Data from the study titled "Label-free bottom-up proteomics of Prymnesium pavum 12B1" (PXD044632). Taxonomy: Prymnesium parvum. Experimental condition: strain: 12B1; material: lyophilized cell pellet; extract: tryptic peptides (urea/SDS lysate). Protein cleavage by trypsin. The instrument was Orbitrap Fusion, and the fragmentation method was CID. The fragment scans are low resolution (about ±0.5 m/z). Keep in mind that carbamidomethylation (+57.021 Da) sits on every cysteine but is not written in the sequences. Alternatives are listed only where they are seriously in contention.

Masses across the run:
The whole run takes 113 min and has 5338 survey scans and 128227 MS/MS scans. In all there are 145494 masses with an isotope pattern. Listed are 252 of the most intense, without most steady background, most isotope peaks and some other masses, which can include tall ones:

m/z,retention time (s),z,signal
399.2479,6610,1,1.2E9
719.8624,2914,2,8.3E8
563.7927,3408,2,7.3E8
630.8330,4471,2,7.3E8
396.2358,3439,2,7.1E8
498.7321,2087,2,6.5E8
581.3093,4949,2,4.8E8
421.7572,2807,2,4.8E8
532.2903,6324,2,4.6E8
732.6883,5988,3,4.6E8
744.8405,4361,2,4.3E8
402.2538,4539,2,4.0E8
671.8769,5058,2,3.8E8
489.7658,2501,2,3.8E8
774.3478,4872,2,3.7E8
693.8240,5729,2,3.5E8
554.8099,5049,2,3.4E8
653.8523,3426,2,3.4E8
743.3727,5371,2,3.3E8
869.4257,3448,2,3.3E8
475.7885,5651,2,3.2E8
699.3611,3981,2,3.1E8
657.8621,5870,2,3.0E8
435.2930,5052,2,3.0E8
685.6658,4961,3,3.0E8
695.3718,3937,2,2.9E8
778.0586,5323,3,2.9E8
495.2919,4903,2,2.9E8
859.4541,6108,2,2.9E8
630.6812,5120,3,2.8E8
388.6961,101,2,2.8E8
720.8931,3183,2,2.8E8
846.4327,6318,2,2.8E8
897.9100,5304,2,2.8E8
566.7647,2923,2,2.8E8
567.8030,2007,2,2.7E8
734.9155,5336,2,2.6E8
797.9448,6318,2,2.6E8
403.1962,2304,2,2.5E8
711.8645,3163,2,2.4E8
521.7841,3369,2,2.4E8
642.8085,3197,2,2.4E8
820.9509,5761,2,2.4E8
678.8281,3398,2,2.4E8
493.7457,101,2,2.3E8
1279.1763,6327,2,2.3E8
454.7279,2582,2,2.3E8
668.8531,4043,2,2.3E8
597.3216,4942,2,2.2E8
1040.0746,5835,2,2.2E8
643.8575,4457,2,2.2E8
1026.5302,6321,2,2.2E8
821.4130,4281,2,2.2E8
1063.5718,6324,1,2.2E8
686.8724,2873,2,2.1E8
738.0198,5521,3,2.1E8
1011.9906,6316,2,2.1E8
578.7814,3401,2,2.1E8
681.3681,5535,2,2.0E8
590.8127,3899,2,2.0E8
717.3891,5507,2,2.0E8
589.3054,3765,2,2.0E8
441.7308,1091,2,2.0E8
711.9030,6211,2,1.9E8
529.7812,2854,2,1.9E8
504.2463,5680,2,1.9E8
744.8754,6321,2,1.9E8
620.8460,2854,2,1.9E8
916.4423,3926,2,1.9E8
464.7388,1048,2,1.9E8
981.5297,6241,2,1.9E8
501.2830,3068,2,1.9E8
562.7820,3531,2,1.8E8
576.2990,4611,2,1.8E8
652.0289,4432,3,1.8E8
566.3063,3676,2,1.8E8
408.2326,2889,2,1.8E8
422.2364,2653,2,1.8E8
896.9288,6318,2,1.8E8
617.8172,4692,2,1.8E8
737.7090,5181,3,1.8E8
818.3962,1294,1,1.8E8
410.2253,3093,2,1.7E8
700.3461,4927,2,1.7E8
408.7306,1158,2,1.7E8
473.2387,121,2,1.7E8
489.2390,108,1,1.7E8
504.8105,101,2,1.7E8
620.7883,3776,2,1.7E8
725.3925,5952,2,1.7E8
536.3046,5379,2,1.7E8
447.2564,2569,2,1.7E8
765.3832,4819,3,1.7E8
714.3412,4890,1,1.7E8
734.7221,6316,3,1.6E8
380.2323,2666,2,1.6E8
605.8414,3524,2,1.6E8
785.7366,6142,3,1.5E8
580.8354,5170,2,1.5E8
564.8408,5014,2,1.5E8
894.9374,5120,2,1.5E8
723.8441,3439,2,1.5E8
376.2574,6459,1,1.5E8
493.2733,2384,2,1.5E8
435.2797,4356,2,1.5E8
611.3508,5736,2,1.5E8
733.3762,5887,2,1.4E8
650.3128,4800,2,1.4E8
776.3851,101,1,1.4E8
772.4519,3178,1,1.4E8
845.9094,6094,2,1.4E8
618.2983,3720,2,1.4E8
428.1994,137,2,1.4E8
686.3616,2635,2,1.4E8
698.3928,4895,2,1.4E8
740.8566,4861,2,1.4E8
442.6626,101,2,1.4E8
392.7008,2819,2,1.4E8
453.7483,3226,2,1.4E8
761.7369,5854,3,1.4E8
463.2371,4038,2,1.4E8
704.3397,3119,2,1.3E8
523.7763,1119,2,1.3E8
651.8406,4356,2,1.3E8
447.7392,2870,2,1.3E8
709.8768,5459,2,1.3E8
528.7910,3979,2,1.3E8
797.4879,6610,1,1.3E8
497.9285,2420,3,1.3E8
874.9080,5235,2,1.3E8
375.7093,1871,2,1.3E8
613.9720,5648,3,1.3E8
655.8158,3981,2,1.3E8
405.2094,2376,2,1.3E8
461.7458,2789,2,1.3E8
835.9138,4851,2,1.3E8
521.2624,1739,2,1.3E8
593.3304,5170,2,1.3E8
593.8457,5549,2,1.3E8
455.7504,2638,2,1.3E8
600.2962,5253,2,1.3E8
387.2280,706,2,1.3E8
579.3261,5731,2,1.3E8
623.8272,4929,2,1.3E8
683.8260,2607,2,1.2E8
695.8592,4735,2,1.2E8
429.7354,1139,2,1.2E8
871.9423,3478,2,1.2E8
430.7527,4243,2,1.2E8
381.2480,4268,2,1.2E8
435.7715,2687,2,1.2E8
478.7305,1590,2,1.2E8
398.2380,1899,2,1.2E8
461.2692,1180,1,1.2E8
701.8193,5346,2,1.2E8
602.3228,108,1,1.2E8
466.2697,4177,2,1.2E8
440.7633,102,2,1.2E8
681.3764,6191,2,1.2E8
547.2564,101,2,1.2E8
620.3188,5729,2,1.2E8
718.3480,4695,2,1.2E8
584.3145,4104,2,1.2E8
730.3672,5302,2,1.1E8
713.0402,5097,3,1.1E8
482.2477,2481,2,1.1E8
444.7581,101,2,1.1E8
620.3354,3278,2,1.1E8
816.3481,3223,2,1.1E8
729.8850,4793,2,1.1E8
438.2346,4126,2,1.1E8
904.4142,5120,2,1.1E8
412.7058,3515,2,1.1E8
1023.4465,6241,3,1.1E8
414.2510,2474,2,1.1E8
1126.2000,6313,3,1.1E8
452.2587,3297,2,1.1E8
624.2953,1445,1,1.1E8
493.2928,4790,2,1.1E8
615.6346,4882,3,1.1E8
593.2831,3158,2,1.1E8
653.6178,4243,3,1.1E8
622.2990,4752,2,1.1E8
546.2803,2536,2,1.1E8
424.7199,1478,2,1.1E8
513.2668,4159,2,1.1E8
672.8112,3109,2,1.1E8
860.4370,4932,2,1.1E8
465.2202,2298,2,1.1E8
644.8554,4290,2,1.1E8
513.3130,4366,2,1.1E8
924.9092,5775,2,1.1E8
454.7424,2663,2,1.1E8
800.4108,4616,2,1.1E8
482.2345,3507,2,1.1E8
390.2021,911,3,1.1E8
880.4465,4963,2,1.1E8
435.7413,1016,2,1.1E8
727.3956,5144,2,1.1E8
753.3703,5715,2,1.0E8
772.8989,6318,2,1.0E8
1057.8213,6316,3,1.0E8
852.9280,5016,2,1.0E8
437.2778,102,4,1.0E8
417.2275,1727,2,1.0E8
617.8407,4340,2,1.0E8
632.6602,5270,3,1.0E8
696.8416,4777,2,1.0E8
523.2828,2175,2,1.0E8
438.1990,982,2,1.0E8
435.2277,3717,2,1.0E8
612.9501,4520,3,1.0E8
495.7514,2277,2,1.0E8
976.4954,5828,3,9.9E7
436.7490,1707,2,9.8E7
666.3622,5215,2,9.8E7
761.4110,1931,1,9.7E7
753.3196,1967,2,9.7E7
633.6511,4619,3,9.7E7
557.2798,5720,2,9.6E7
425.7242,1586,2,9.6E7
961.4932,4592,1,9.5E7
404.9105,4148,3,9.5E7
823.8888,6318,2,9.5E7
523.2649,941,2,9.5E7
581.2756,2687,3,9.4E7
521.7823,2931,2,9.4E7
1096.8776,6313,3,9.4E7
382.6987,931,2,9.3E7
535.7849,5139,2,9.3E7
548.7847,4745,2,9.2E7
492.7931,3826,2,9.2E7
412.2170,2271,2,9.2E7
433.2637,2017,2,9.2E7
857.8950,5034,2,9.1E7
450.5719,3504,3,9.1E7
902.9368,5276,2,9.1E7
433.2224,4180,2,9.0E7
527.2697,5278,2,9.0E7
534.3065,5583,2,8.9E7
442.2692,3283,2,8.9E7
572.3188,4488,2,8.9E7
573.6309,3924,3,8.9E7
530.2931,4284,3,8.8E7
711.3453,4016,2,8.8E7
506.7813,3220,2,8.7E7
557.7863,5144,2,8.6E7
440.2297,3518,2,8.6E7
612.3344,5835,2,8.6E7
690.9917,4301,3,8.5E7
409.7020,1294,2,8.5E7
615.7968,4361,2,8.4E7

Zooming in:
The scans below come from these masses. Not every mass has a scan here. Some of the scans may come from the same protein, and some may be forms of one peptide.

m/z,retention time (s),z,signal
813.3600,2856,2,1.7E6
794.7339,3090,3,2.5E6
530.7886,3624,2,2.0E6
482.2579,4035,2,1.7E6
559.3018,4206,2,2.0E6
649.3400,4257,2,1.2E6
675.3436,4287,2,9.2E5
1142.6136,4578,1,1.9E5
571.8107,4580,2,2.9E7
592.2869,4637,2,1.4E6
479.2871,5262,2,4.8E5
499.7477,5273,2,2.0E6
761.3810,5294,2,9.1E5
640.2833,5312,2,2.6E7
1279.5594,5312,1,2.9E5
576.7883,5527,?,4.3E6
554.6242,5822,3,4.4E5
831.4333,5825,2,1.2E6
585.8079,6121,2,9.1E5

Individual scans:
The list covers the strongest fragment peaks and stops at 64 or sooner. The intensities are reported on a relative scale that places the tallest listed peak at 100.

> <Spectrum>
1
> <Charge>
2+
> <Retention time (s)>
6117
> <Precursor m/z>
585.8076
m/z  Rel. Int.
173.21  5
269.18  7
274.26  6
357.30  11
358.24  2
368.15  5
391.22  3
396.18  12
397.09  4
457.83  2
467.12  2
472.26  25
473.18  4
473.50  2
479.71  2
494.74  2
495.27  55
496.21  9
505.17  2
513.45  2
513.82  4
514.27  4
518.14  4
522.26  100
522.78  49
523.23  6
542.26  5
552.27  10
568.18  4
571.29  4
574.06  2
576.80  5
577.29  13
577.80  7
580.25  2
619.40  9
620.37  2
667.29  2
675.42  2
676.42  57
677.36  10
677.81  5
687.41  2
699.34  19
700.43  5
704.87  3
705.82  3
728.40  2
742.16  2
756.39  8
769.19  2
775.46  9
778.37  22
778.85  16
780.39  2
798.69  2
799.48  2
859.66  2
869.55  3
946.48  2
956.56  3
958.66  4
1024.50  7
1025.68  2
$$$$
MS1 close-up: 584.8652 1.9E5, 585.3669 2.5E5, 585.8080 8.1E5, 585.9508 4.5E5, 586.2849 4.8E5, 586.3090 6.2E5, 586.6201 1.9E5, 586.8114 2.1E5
Potential peptides: {"[Formyl]-VPGNVGFDPLK": 0.90}
Protein: Light-harvesting complex protein (AB1Y20_000956, A0AB34K6U6)
Annotation: 357.30: y3; 358.24: y3 isotope; 368.15: a4; 396.18: b4; 397.09: b4 isotope; 472.26: y4; 473.18: y4 isotope; 495.27: b5; 496.21: b5 isotope; 522.26: y10(2+); 552.27: b6; 576.80: prec-H2O(2+); 619.40: y5; 620.37: y5 isotope; 676.42: y6; 677.36: y6 isotope; 699.34: b7; 700.43: b7 isotope; 775.46: y7; 1024.50: b10

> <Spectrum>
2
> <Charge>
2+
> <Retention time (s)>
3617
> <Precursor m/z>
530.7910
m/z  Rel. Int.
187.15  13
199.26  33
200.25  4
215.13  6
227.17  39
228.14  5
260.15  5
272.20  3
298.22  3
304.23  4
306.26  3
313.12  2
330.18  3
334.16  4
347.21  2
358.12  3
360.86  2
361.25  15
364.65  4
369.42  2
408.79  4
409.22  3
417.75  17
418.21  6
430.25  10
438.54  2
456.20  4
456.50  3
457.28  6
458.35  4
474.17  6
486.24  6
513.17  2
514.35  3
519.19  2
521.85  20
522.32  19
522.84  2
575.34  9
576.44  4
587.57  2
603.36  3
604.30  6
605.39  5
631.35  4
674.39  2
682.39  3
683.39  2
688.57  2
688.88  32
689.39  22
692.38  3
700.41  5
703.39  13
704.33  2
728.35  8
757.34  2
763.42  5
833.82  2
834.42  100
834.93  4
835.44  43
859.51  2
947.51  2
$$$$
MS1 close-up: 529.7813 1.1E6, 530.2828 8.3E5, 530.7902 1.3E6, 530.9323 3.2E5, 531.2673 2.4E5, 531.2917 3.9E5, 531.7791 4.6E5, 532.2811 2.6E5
Potential peptides: {"LIMQTIGER": 0.99}
Protein: Serine/threonine-protein phosphatase (AB1Y20_007854, A0AB34IUW8)
Annotation: 199.26: a2; 227.17: b2; 304.23: y2; 330.18: a3; 358.12: b3; 361.25: y3; 417.75: y7(2+); 456.20: y4-H2O; 457.28: y4-NH3; 486.24: b4; 521.85: prec-H2O(2+); 575.34: y5; 576.44: y5 isotope; 682.39: b6-H2O; 700.41: b6; 703.39: y6; 704.33: y6 isotope; 834.42: y7

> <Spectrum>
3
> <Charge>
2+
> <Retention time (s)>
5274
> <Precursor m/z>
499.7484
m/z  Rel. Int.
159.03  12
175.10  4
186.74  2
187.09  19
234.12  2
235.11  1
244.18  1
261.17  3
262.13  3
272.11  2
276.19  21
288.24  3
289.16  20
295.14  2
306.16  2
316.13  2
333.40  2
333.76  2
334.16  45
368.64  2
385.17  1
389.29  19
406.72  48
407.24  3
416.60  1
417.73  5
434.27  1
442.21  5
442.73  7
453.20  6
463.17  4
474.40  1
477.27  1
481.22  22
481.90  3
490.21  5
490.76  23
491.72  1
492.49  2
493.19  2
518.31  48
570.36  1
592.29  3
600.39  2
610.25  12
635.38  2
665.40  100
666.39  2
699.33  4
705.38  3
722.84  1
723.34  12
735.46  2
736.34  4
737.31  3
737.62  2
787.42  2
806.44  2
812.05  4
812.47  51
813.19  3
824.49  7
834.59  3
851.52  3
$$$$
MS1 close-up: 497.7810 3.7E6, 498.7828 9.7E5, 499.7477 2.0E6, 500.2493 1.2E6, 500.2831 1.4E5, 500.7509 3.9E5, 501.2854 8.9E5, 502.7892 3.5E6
Potential peptides: {"DAFFELTR": 0.99}
Protein: RNA helicase (AB1Y20_010752, A0AB34IPE3)
Annotation: 159.03: a2; 175.10: y1; 187.09: b2; 276.19: y2; 316.13: b3-H2O; 334.16: b3; 389.29: y3; 406.72: y6(2+); 442.21: y7(2+); 453.20: a4; 463.17: b4-H2O; 481.22: b4; 490.76: prec-H2O(2+); 518.31: y4; 592.29: b5-H2O; 610.25: b5; 665.40: y5; 666.39: y5 isotope; 705.38: b6-H2O; 723.34: b6; 812.47: y6; 824.49: b7

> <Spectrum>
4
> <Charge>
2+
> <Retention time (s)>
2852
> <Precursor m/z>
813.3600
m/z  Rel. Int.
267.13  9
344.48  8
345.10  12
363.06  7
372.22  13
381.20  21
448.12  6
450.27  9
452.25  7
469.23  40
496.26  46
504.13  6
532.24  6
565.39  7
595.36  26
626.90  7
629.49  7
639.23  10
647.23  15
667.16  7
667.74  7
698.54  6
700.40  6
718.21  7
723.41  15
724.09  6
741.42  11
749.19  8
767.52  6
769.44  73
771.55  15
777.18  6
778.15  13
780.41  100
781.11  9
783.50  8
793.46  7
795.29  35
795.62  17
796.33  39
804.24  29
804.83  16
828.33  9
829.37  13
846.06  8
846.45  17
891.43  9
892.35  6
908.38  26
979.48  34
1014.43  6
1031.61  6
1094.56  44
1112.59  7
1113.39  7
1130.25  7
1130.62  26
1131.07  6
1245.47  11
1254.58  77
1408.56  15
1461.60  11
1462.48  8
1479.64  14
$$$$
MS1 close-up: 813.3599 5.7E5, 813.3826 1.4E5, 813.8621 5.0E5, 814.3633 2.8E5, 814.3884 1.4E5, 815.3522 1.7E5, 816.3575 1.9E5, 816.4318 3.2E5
Potential peptides: {"GSNLCDAQGQVDYAK": 0.99}
Protein: Serine/threonine-protein phosphatase (AB1Y20_007854, A0AB34IUW8)
Annotation: 372.22: b4; 381.20: y3; 496.26: y4; 504.13: a5; 532.24: b5; 595.36: y5; 647.23: b6; 700.40: b7-H2O; 718.21: b7; 723.41: y6; 741.42: y13(2+); 780.41: y7; 804.24: prec-H2O(2+); 828.33: b8-H2O; 829.37: b8-NH3; 846.45: b8; 891.43: y8-NH3; 892.35: y8-NH3 isotope; 908.38: y8; 979.48: y9; 1014.43: b10-NH3; 1031.61: b10; 1094.56: y10; 1112.59: b11-H2O; 1130.62: b11; 1245.47: b12; 1254.58: y11; 1408.56: b13; 1461.60: b14-H2O; 1462.48: b14-H2O isotope; 1479.64: b14

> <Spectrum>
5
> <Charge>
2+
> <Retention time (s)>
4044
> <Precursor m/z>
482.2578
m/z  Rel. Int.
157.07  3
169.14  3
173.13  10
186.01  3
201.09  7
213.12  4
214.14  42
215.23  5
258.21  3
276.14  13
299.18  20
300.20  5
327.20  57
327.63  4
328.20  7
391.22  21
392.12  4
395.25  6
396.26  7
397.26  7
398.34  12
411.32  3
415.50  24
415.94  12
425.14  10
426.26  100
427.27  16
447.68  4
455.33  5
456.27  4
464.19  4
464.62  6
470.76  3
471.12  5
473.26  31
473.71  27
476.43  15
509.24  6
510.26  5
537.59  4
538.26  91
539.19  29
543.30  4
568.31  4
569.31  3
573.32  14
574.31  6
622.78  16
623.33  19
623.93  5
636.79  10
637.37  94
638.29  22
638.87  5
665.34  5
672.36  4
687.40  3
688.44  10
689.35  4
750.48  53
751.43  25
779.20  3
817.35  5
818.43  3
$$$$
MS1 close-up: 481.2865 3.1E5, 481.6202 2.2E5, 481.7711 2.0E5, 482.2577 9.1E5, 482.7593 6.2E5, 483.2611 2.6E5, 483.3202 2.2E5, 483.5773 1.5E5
Potential peptides: {"GGVLVFDEK": 0.99}
Protein: Serine/threonine-protein phosphatase (AB1Y20_007854, A0AB34IUW8)
Annotation: 214.14: b3; 258.21: y2-H2O; 276.14: y2; 299.18: a4; 327.20: b4; 391.22: y3; 392.12: y3 isotope; 398.34: a5; 426.26: b5; 427.27: b5 isotope; 473.26: prec-H2O(2+); 538.26: y4; 539.19: y4 isotope; 573.32: b6; 574.31: b6 isotope; 637.37: y5; 638.29: y5 isotope; 688.44: b7; 689.35: b7 isotope; 750.48: y6; 751.43: y6 isotope; 817.35: b8; 818.43: b8 isotope

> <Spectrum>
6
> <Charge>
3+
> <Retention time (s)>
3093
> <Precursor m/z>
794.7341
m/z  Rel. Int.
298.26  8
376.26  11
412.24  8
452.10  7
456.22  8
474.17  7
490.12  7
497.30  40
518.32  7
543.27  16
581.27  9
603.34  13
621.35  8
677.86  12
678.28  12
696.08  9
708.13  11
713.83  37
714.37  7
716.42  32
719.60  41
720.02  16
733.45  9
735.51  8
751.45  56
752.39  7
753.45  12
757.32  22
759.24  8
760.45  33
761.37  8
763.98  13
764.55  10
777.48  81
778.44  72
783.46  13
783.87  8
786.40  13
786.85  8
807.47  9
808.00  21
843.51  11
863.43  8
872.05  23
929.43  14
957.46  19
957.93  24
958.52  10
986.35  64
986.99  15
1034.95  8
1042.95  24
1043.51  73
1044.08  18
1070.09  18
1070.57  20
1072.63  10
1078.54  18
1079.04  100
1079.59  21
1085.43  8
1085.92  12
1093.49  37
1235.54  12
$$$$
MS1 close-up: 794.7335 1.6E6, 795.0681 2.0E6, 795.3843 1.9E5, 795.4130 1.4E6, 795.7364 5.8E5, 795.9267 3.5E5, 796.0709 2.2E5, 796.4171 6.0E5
Potential peptides: unidentified

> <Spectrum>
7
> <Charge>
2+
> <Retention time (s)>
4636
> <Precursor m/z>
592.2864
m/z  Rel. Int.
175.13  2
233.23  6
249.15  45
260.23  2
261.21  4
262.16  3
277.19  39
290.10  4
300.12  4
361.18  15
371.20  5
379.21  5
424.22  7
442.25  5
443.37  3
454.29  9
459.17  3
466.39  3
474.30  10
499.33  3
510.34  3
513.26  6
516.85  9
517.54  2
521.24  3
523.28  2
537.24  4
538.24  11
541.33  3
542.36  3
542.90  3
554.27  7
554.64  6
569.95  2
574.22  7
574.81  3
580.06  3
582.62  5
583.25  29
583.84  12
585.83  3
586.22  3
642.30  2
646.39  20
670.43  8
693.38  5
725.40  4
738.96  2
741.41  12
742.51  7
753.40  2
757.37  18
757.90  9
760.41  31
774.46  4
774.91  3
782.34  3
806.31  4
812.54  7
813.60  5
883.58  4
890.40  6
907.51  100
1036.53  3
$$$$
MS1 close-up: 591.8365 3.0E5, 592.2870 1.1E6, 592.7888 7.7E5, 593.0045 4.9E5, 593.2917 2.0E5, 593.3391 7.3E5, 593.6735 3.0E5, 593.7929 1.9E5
Potential peptides: {"YLFNGDIADR": 0.99}
Protein: Serine/threonine-protein phosphatase (AB1Y20_007854, A0AB34IUW8)
Annotation: 175.13: y1; 249.15: a2; 277.19: b2; 290.10: y2; 361.18: y3; 424.22: b3; 454.29: y8(2+); 474.30: y4; 510.34: a4; 521.24: b4-NH3; 538.24: b4; 583.25: prec-H2O(2+); 646.39: y6; 693.38: b6-NH3; 760.41: y7; 806.31: b7-NH3; 890.40: y8-NH3; 907.51: y8

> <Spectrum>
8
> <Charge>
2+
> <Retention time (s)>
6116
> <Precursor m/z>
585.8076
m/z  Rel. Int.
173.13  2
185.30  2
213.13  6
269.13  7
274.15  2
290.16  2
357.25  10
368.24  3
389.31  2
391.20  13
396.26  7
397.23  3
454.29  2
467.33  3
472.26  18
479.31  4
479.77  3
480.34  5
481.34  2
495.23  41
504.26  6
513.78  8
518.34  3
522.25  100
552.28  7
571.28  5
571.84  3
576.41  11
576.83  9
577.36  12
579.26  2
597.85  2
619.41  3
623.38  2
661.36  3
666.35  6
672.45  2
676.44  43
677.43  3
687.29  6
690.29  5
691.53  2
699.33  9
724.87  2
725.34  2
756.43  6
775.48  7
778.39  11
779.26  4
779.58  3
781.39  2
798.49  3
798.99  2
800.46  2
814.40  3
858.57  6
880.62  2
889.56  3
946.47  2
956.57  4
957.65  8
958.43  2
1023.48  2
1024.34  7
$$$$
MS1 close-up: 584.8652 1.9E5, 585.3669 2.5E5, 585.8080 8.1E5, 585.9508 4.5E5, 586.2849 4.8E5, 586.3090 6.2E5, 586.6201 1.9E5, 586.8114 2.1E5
Same precursor as scan 1 and at about the same time. Recurring here: scan 1's b6, b7, y3, y4, y5, y6, y7 and y10(2+).
Potential peptides: {"[Formyl]-VPGNVGFDPLK": 0.90}
Protein: Light-harvesting complex protein (AB1Y20_000956, A0AB34K6U6)
Annotation: 357.25: y3; 368.24: a4; 396.26: b4; 454.29: y4-H2O; 472.26: y4; 495.23: b5; 522.25: y10(2+); 552.28: b6; 576.83: prec-H2O(2+); 619.41: y5; 676.44: y6; 677.43: y6 isotope; 699.33: b7; 775.48: y7; 814.40: b8; 889.56: y8; 946.47: y9

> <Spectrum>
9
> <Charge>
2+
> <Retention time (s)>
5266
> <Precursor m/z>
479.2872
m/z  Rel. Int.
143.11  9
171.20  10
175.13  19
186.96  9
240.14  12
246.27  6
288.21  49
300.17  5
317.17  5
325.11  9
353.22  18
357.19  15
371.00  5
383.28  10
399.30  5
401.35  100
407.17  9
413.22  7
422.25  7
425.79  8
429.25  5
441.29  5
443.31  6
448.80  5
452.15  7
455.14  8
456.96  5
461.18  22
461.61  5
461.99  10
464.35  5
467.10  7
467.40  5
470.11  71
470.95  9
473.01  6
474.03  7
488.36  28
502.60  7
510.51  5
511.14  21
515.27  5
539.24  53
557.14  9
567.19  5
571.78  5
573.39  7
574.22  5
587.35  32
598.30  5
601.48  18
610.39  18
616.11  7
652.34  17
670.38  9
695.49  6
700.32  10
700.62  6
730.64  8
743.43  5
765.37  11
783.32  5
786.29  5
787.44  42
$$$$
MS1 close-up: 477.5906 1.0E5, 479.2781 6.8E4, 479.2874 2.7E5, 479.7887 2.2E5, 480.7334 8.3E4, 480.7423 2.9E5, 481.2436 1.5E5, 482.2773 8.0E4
Potential peptides: {"GLGELSLLR": 0.99}
Protein: XRRM domain-containing protein (AB1Y20_013050, A0AB34IKJ8)
Annotation: 143.11: a2; 171.20: b2; 175.13: y1; 288.21: y2; 357.19: b4; 383.28: y3-H2O; 401.35: y3; 470.11: prec-H2O(2+); 488.36: y4; 539.24: b6-H2O; 601.48: y5; 652.34: b7-H2O; 670.38: b7; 765.37: b8-H2O; 787.44: y7

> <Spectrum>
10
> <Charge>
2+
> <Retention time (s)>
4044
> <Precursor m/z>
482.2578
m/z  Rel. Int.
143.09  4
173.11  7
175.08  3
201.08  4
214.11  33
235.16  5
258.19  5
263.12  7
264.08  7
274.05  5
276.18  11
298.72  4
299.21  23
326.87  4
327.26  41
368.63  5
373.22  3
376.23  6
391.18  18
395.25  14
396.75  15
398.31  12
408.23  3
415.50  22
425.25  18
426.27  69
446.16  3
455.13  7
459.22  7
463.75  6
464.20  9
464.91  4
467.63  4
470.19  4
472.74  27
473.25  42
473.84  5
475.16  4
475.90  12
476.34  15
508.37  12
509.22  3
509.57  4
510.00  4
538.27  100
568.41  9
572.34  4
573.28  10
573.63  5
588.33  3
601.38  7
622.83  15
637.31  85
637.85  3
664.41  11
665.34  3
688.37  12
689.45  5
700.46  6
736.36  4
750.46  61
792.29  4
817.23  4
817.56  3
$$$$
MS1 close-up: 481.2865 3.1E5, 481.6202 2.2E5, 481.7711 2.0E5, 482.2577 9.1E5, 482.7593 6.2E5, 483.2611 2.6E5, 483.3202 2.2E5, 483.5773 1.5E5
The same precursor as scan 5 and at about the same time. The peaks in common include that scan's b5, b6, b7, y2, y3, y4, y5 and y6.
Potential peptides: {"GGVLVFDEK": 0.99}
Protein: Serine/threonine-protein phosphatase (AB1Y20_007854, A0AB34IUW8)
Annotation: 214.11: b3; 258.19: y2-H2O; 276.18: y2; 299.21: a4; 327.26: b4; 373.22: y3-H2O; 391.18: y3; 398.31: a5; 408.23: b5-H2O; 425.25: y7(2+); 426.27: b5; 473.25: prec-H2O(2+); 538.27: y4; 573.28: b6; 637.31: y5; 688.37: b7; 689.45: b7 isotope; 750.46: y6

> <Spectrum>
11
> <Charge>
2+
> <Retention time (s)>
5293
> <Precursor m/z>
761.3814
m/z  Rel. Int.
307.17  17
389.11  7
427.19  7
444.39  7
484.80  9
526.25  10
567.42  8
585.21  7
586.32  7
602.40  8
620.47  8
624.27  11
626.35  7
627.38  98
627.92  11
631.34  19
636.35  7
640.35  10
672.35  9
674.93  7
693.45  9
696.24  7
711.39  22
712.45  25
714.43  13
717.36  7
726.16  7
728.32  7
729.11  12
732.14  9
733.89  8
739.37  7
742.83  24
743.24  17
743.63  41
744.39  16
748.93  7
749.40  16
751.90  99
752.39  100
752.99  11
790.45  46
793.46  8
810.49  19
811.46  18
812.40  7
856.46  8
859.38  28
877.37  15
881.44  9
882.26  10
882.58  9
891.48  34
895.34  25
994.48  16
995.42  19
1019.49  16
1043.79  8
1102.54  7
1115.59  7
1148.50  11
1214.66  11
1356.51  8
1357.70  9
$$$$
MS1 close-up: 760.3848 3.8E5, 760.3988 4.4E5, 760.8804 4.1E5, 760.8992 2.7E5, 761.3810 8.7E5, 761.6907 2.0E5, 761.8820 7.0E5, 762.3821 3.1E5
Potential peptides: {"ELMEQTYPEILR": 0.99}
Protein: RNA helicase (AB1Y20_010752, A0AB34IPE3)
Annotation: 627.38: y5; 631.34: b5; 640.35: y10(2+); 752.39: prec-H2O(2+); 790.45: y6; 877.37: b7-H2O; 891.48: y7; 895.34: b7; 1019.49: y8; 1148.50: y9

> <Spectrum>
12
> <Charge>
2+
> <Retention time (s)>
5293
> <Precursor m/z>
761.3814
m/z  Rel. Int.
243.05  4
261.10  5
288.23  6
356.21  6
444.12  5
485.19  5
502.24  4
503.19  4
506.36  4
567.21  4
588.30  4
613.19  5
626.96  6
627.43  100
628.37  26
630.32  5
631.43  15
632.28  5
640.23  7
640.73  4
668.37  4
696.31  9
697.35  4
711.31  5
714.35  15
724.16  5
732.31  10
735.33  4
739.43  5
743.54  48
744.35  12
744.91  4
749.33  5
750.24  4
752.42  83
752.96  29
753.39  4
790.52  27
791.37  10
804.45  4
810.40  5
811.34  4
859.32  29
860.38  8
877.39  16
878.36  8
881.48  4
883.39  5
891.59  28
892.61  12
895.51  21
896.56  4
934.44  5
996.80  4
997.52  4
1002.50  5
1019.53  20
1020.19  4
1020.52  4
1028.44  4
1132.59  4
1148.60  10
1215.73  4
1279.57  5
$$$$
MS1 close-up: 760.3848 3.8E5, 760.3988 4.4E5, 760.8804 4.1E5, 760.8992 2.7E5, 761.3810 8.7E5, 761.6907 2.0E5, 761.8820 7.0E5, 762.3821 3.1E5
Same precursor as scan 11 and at about the same time. Recurring here: that scan's b5, b7, y5, y6, y7, y8 and y9.
Potential peptides: {"ELMEQTYPEILR": 0.99}
Protein: RNA helicase (AB1Y20_010752, A0AB34IPE3)
Annotation: 243.05: b2; 288.23: y2; 356.21: b3-H2O; 485.19: b4-H2O; 613.19: b5-H2O; 627.43: y5; 628.37: y5 isotope; 631.43: b5; 632.28: b5 isotope; 714.35: b6-H2O; 732.31: b6; 752.42: prec-H2O(2+); 790.52: y6; 791.37: y6 isotope; 877.39: b7-H2O; 891.59: y7; 892.61: y7 isotope; 895.51: b7; 896.56: b7 isotope; 1002.50: y8-NH3; 1019.53: y8; 1148.60: y9; 1279.57: y10

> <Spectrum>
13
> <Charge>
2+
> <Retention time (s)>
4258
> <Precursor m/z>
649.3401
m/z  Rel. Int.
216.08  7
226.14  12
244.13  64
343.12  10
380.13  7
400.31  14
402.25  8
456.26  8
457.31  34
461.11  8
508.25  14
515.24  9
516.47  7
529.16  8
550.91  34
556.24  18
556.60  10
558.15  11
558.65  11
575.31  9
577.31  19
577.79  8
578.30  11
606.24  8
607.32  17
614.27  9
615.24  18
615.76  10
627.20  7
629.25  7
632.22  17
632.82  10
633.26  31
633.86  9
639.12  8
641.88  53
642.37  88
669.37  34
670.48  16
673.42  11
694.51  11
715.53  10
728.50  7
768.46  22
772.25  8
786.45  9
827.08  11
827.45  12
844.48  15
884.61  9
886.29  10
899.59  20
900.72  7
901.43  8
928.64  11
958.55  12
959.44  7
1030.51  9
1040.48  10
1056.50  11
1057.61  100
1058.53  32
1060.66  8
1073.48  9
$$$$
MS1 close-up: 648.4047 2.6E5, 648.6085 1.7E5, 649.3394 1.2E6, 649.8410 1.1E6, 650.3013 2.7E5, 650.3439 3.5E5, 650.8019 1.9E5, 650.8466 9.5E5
Potential peptides: unidentified

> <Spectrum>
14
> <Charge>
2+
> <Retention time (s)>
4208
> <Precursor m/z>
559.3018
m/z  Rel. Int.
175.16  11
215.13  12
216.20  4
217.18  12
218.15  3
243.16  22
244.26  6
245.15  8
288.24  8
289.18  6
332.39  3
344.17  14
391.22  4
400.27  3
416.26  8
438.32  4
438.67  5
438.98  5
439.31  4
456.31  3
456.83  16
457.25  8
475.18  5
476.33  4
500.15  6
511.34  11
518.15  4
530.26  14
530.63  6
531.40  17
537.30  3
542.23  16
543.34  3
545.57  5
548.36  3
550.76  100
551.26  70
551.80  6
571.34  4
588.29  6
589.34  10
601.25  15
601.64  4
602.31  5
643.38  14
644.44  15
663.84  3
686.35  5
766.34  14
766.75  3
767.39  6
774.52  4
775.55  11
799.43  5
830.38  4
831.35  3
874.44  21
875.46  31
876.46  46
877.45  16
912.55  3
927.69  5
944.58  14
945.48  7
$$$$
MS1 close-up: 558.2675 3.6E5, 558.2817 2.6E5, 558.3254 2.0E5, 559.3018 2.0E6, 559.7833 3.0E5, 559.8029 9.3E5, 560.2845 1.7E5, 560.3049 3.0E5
Potential peptides: {"LETMLNQIR": 0.99}
Protein: Serine/threonine-protein phosphatase (AB1Y20_007854, A0AB34IUW8)
Annotation: 175.16: y1; 215.13: a2; 243.16: b2; 288.24: y2; 344.17: b3; 416.26: y3; 438.32: y7(2+); 457.25: b4-H2O; 475.18: b4; 530.26: y4; 550.76: prec-H2O(2+); 551.26: prec-NH3(2+); 588.29: b5; 643.38: y5; 774.52: y6; 830.38: b7; 875.46: y7

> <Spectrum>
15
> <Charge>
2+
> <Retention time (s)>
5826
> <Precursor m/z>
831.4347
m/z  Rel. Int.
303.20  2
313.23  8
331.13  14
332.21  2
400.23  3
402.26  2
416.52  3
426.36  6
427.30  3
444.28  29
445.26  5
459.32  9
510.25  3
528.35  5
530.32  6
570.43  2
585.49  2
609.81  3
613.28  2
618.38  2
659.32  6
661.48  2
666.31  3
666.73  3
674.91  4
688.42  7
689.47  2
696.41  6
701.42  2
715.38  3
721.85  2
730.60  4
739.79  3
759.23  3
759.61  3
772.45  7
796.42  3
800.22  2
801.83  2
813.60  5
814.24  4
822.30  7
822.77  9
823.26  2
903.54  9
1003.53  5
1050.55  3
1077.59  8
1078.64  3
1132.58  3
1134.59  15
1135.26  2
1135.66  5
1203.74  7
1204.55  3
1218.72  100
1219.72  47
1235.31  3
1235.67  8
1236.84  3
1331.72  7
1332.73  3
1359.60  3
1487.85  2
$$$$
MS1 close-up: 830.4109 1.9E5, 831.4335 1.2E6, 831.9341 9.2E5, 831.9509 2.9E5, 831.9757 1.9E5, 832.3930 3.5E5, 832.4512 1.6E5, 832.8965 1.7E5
Potential peptides: {"TTQIPAFMLEAGVQR": 0.99}
Protein: RNA helicase (AB1Y20_010752, A0AB34IPE3)
Annotation: 313.23: b3-H2O; 331.13: b3; 402.26: y3; 426.36: b4-H2O; 444.28: b4; 445.26: b4 isotope; 459.32: y4; 530.32: y5; 609.81: y11(2+); 659.32: y6; 772.45: y7; 822.77: prec-H2O(2+); 903.54: y8; 1003.53: b9; 1050.55: y9; 1132.58: b10; 1203.74: b11; 1204.55: b11 isotope; 1218.72: y11; 1219.72: y11 isotope; 1359.60: b13; 1487.85: b14

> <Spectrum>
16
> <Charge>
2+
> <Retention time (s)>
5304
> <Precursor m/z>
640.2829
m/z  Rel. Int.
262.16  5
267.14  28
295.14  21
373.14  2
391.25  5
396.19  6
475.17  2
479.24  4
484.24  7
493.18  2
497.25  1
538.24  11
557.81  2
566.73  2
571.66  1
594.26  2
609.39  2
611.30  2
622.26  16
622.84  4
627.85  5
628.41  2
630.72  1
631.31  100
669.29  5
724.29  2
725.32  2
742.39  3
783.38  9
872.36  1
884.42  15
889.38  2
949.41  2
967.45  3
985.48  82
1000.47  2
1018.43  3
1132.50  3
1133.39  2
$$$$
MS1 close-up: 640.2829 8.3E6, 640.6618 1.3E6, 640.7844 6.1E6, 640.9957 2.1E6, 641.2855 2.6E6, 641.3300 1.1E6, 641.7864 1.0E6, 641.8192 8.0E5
Potential peptides: {"FFTTNMFEDK": 0.99}
Protein: Light-harvesting complex protein (AB1Y20_000956, A0AB34K6U6)
Annotation: 262.16: y2; 267.14: a2; 295.14: b2; 373.14: y3-H2O; 391.25: y3; 396.19: b3; 479.24: b4-H2O; 484.24: y8-H2O(2+); 493.18: y8(2+); 497.25: b4; 538.24: y4; 557.81: y9-H2O(2+); 594.26: b5-NH3; 611.30: b5; 631.31: prec-H2O(2+); 669.29: y5; 724.29: b6-H2O; 725.32: b6-NH3; 742.39: b6; 783.38: y6; 872.36: b7-NH3; 884.42: y7; 889.38: b7; 967.45: y8-H2O; 985.48: y8; 1000.47: b8-H2O; 1018.43: b8; 1132.50: y9

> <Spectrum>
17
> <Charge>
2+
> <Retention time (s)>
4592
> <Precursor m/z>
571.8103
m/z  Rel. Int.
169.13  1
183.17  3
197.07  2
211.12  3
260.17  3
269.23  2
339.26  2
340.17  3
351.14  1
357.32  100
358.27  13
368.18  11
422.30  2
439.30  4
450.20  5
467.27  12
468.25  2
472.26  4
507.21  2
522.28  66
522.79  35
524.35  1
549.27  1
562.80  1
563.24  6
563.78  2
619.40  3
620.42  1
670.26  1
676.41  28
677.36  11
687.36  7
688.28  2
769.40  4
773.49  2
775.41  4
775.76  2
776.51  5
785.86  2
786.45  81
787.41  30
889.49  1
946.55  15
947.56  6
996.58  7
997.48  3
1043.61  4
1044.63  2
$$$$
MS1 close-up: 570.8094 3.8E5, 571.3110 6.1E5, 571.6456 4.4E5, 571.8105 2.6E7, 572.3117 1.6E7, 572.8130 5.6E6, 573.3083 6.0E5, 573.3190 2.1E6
Compared with scan 1, this peptide measures about 27.99 Da lighter. Shared peaks include that scan's y3, y4, y5, y6, y7 and y10(2+). Shifted by that mass: scan 1's b4 to 368.18, b5 to 467.27, b6 to 524.35, b10 to 996.58.
Potential peptides: {"VPGNVGFDPLK": 0.99}
Protein: Light-harvesting complex protein (AB1Y20_000956, A0AB34K6U6)
Annotation: 169.13: a2; 197.07: b2; 260.17: y2; 339.26: y3-H2O; 357.32: y3; 358.27: y3 isotope; 368.18: b4; 439.30: a5; 450.20: b5-NH3; 467.27: b5; 468.25: b5 isotope; 472.26: y4; 522.28: y10(2+); 524.35: b6; 619.40: y5; 620.42: y5 isotope; 676.41: y6; 677.36: y6 isotope; 769.40: b8-NH3; 775.41: y7; 786.45: b8; 787.41: b8 isotope; 946.55: y9; 947.56: y9 isotope; 996.58: b10; 997.48: b10 isotope; 1043.61: y10; 1044.63: y10 isotope

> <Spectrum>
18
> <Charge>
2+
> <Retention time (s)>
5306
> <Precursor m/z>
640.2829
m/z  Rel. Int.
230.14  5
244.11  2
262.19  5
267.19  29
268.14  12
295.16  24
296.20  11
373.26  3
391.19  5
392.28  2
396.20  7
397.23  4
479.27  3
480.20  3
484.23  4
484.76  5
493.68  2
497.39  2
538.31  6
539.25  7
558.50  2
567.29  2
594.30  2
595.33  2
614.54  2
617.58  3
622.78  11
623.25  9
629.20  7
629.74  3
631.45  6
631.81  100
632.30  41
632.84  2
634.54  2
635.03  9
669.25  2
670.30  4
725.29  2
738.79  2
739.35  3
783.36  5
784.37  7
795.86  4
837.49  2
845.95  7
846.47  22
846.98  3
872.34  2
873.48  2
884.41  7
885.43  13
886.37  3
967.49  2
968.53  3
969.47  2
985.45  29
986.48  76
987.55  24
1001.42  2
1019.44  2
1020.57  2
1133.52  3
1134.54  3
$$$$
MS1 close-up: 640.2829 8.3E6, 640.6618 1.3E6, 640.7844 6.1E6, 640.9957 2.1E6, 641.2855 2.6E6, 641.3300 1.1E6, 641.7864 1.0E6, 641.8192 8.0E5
The same precursor as scan 16 and at about the same time. Recurring here: scan 16's b3, y2, y3, y4, y5, y6, y7 and y8.
Potential peptides: {"FFTTNMFEDK": 0.99}
Protein: Light-harvesting complex protein (AB1Y20_000956, A0AB34K6U6)
Annotation: 244.11: y2-H2O; 262.19: y2; 267.19: a2; 295.16: b2; 373.26: y3-H2O; 391.19: y3; 396.20: b3; 479.27: b4-H2O; 538.31: y4; 594.30: b5-NH3; 631.45: prec-H2O(2+); 669.25: y5; 725.29: b6-NH3; 783.36: y6; 872.34: b7-NH3; 884.41: y7; 967.49: y8-H2O; 985.45: y8; 1001.42: b8-NH3; 1133.52: b9

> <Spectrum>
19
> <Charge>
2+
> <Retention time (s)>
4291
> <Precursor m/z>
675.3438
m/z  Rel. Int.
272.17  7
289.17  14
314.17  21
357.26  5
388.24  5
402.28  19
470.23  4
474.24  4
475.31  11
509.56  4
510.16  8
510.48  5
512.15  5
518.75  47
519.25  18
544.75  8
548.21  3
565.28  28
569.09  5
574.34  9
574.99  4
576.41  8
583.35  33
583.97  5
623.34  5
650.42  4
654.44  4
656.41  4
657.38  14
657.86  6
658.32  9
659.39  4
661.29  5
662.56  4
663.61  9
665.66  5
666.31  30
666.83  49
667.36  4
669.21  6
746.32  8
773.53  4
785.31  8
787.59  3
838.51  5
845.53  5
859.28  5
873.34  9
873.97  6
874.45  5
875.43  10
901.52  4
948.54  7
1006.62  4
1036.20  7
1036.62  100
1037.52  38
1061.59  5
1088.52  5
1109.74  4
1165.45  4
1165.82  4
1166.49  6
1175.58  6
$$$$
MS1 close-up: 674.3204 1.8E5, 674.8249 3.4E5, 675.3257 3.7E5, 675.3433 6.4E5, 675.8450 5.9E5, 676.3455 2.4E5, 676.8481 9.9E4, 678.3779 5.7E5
Potential peptides: {"LAEPTCLYINR": 0.99}
Protein: Serine/threonine-protein phosphatase (AB1Y20_007854, A0AB34IUW8)
Annotation: 272.17: y2-NH3; 289.17: y2; 314.17: b3; 402.28: y3; 470.23: y7(2+); 518.75: y8(2+); 548.21: y4-NH3; 565.28: y4; 574.34: y9-H2O(2+); 583.35: y9(2+); 661.29: y5-NH3; 666.83: prec-H2O(2+); 785.31: b7; 838.51: y6; 948.54: b8; 1036.62: y8; 1037.52: y8 isotope; 1061.59: b9; 1175.58: b10

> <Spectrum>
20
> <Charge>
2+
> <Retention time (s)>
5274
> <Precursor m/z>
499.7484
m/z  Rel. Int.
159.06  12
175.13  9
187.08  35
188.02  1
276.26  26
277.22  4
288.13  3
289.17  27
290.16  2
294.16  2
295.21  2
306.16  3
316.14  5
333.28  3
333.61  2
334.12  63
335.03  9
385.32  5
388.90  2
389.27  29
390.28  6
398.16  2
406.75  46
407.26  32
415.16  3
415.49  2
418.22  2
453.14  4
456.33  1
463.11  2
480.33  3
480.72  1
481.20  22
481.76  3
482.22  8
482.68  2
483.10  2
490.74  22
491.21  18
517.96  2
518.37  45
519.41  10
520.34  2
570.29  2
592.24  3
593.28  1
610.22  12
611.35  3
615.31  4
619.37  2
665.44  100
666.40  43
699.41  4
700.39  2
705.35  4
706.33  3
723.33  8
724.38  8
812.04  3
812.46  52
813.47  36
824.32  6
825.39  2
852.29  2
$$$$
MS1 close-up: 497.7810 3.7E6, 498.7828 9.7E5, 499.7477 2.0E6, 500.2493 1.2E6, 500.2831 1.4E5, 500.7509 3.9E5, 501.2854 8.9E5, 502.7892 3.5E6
The same precursor as scan 3 and at about the same time. Recurring here: scan 3's b7, y1, y2, y3, y4, y5, y6 and y6(2+).
Potential peptides: {"DAFFELTR": 0.99}
Protein: RNA helicase (AB1Y20_010752, A0AB34IPE3)
Annotation: 159.06: a2; 175.13: y1; 187.08: b2; 276.26: y2; 306.16: a3; 316.14: b3-H2O; 333.28: y5(2+); 334.12: b3; 389.27: y3; 390.28: y3 isotope; 406.75: y6(2+); 481.20: b4; 490.74: prec-H2O(2+); 518.37: y4; 519.41: y4 isotope; 592.24: b5-H2O; 593.28: b5-H2O isotope; 610.22: b5; 611.35: b5 isotope; 665.44: y5; 666.40: y5 isotope; 705.35: b6-H2O; 723.33: b6; 812.46: y6; 824.32: b7; 825.39: b7 isotope

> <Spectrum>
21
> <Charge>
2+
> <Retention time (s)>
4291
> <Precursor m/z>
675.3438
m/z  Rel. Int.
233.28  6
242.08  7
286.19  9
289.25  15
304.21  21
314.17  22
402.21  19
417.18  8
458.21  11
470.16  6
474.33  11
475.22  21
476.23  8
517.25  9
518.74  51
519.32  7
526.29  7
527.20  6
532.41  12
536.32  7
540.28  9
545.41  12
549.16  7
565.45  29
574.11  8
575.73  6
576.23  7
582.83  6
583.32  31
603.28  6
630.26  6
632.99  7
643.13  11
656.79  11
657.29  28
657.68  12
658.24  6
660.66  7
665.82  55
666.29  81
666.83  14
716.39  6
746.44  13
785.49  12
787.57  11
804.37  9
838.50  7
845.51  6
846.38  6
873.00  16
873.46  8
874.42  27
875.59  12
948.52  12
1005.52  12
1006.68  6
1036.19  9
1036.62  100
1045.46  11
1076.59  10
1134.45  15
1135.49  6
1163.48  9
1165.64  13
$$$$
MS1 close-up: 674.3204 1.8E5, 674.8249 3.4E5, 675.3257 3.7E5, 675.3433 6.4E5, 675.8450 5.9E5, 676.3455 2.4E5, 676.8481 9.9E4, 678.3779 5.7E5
The same precursor as scan 19 and at about the same time. The peaks in common include scan 19's b8, y2, y3, y4, y6, y8, y8(2+) and y9(2+).
Potential peptides: {"LAEPTCLYINR": 0.99}
Protein: Serine/threonine-protein phosphatase (AB1Y20_007854, A0AB34IUW8)
Annotation: 286.19: a3; 289.25: y2; 314.17: b3; 402.21: y3; 518.74: y8(2+); 565.45: y4; 583.32: y9(2+); 666.29: prec-H2O(2+); 785.49: b7; 838.50: y6; 948.52: b8; 1036.62: y8; 1165.64: y9

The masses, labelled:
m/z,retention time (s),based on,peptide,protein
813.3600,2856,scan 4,GSNLCDAQGQVDYAK,Serine/threonine-protein phosphatase (A0AB34IUW8)
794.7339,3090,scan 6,unassigned,-
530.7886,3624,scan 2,LIMQTIGER,Serine/threonine-protein phosphatase (A0AB34IUW8)
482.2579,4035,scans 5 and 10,GGVLVFDEK,Serine/threonine-protein phosphatase (A0AB34IUW8)
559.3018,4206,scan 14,LETMLNQIR,Serine/threonine-protein phosphatase (A0AB34IUW8)
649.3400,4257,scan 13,unassigned,-
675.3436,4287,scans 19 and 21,LAEPTCLYINR,Serine/threonine-protein phosphatase (A0AB34IUW8)
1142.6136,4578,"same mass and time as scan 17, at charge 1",VPGNVGFDPLK,Light-harvesting complex protein (A0AB34K6U6)
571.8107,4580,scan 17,VPGNVGFDPLK,Light-harvesting complex protein (A0AB34K6U6)
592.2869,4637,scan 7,YLFNGDIADR,Serine/threonine-protein phosphatase (A0AB34IUW8)
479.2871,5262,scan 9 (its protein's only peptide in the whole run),GLGELSLLR,XRRM domain-containing protein (A0AB34IKJ8) (rests on one peptide)
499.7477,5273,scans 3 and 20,DAFFELTR,RNA helicase (A0AB34IPE3)
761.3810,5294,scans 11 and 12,ELMEQTYPEILR,RNA helicase (A0AB34IPE3)
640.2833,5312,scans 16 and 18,FFTTNMFEDK,Light-harvesting complex protein (A0AB34K6U6)
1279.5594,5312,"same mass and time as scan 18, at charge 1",FFTTNMFEDK,Light-harvesting complex protein (A0AB34K6U6)
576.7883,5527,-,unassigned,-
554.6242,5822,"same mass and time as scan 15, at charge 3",TTQIPAFMLEAGVQR,RNA helicase (A0AB34IPE3)
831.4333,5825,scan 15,TTQIPAFMLEAGVQR,RNA helicase (A0AB34IPE3)
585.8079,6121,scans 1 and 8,[Formyl]-VPGNVGFDPLK,Light-harvesting complex protein (A0AB34K6U6)

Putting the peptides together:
- Scans 1, 8, 16, 17 and 18: 2 peptides of Light-harvesting complex protein (AB1Y20_000956, A0AB34K6U6). These scans cover residues 141-150 and 153-163 of its 214 residues.
- Scans 2, 4, 5, 7, 10, 14, 19 and 21: 6 peptides of Serine/threonine-protein phosphatase (AB1Y20_007854, A0AB34IUW8). These scans cover residues 215-224, 240-250, 425-433, 698-706, 797-805 and 981-995 of its 1007 residues.
- Scans 3, 11, 12, 15 and 20: 3 peptides of RNA helicase (AB1Y20_010752, A0AB34IPE3). These scans cover residues 55-62, 78-92 and 402-413 of its 700 residues.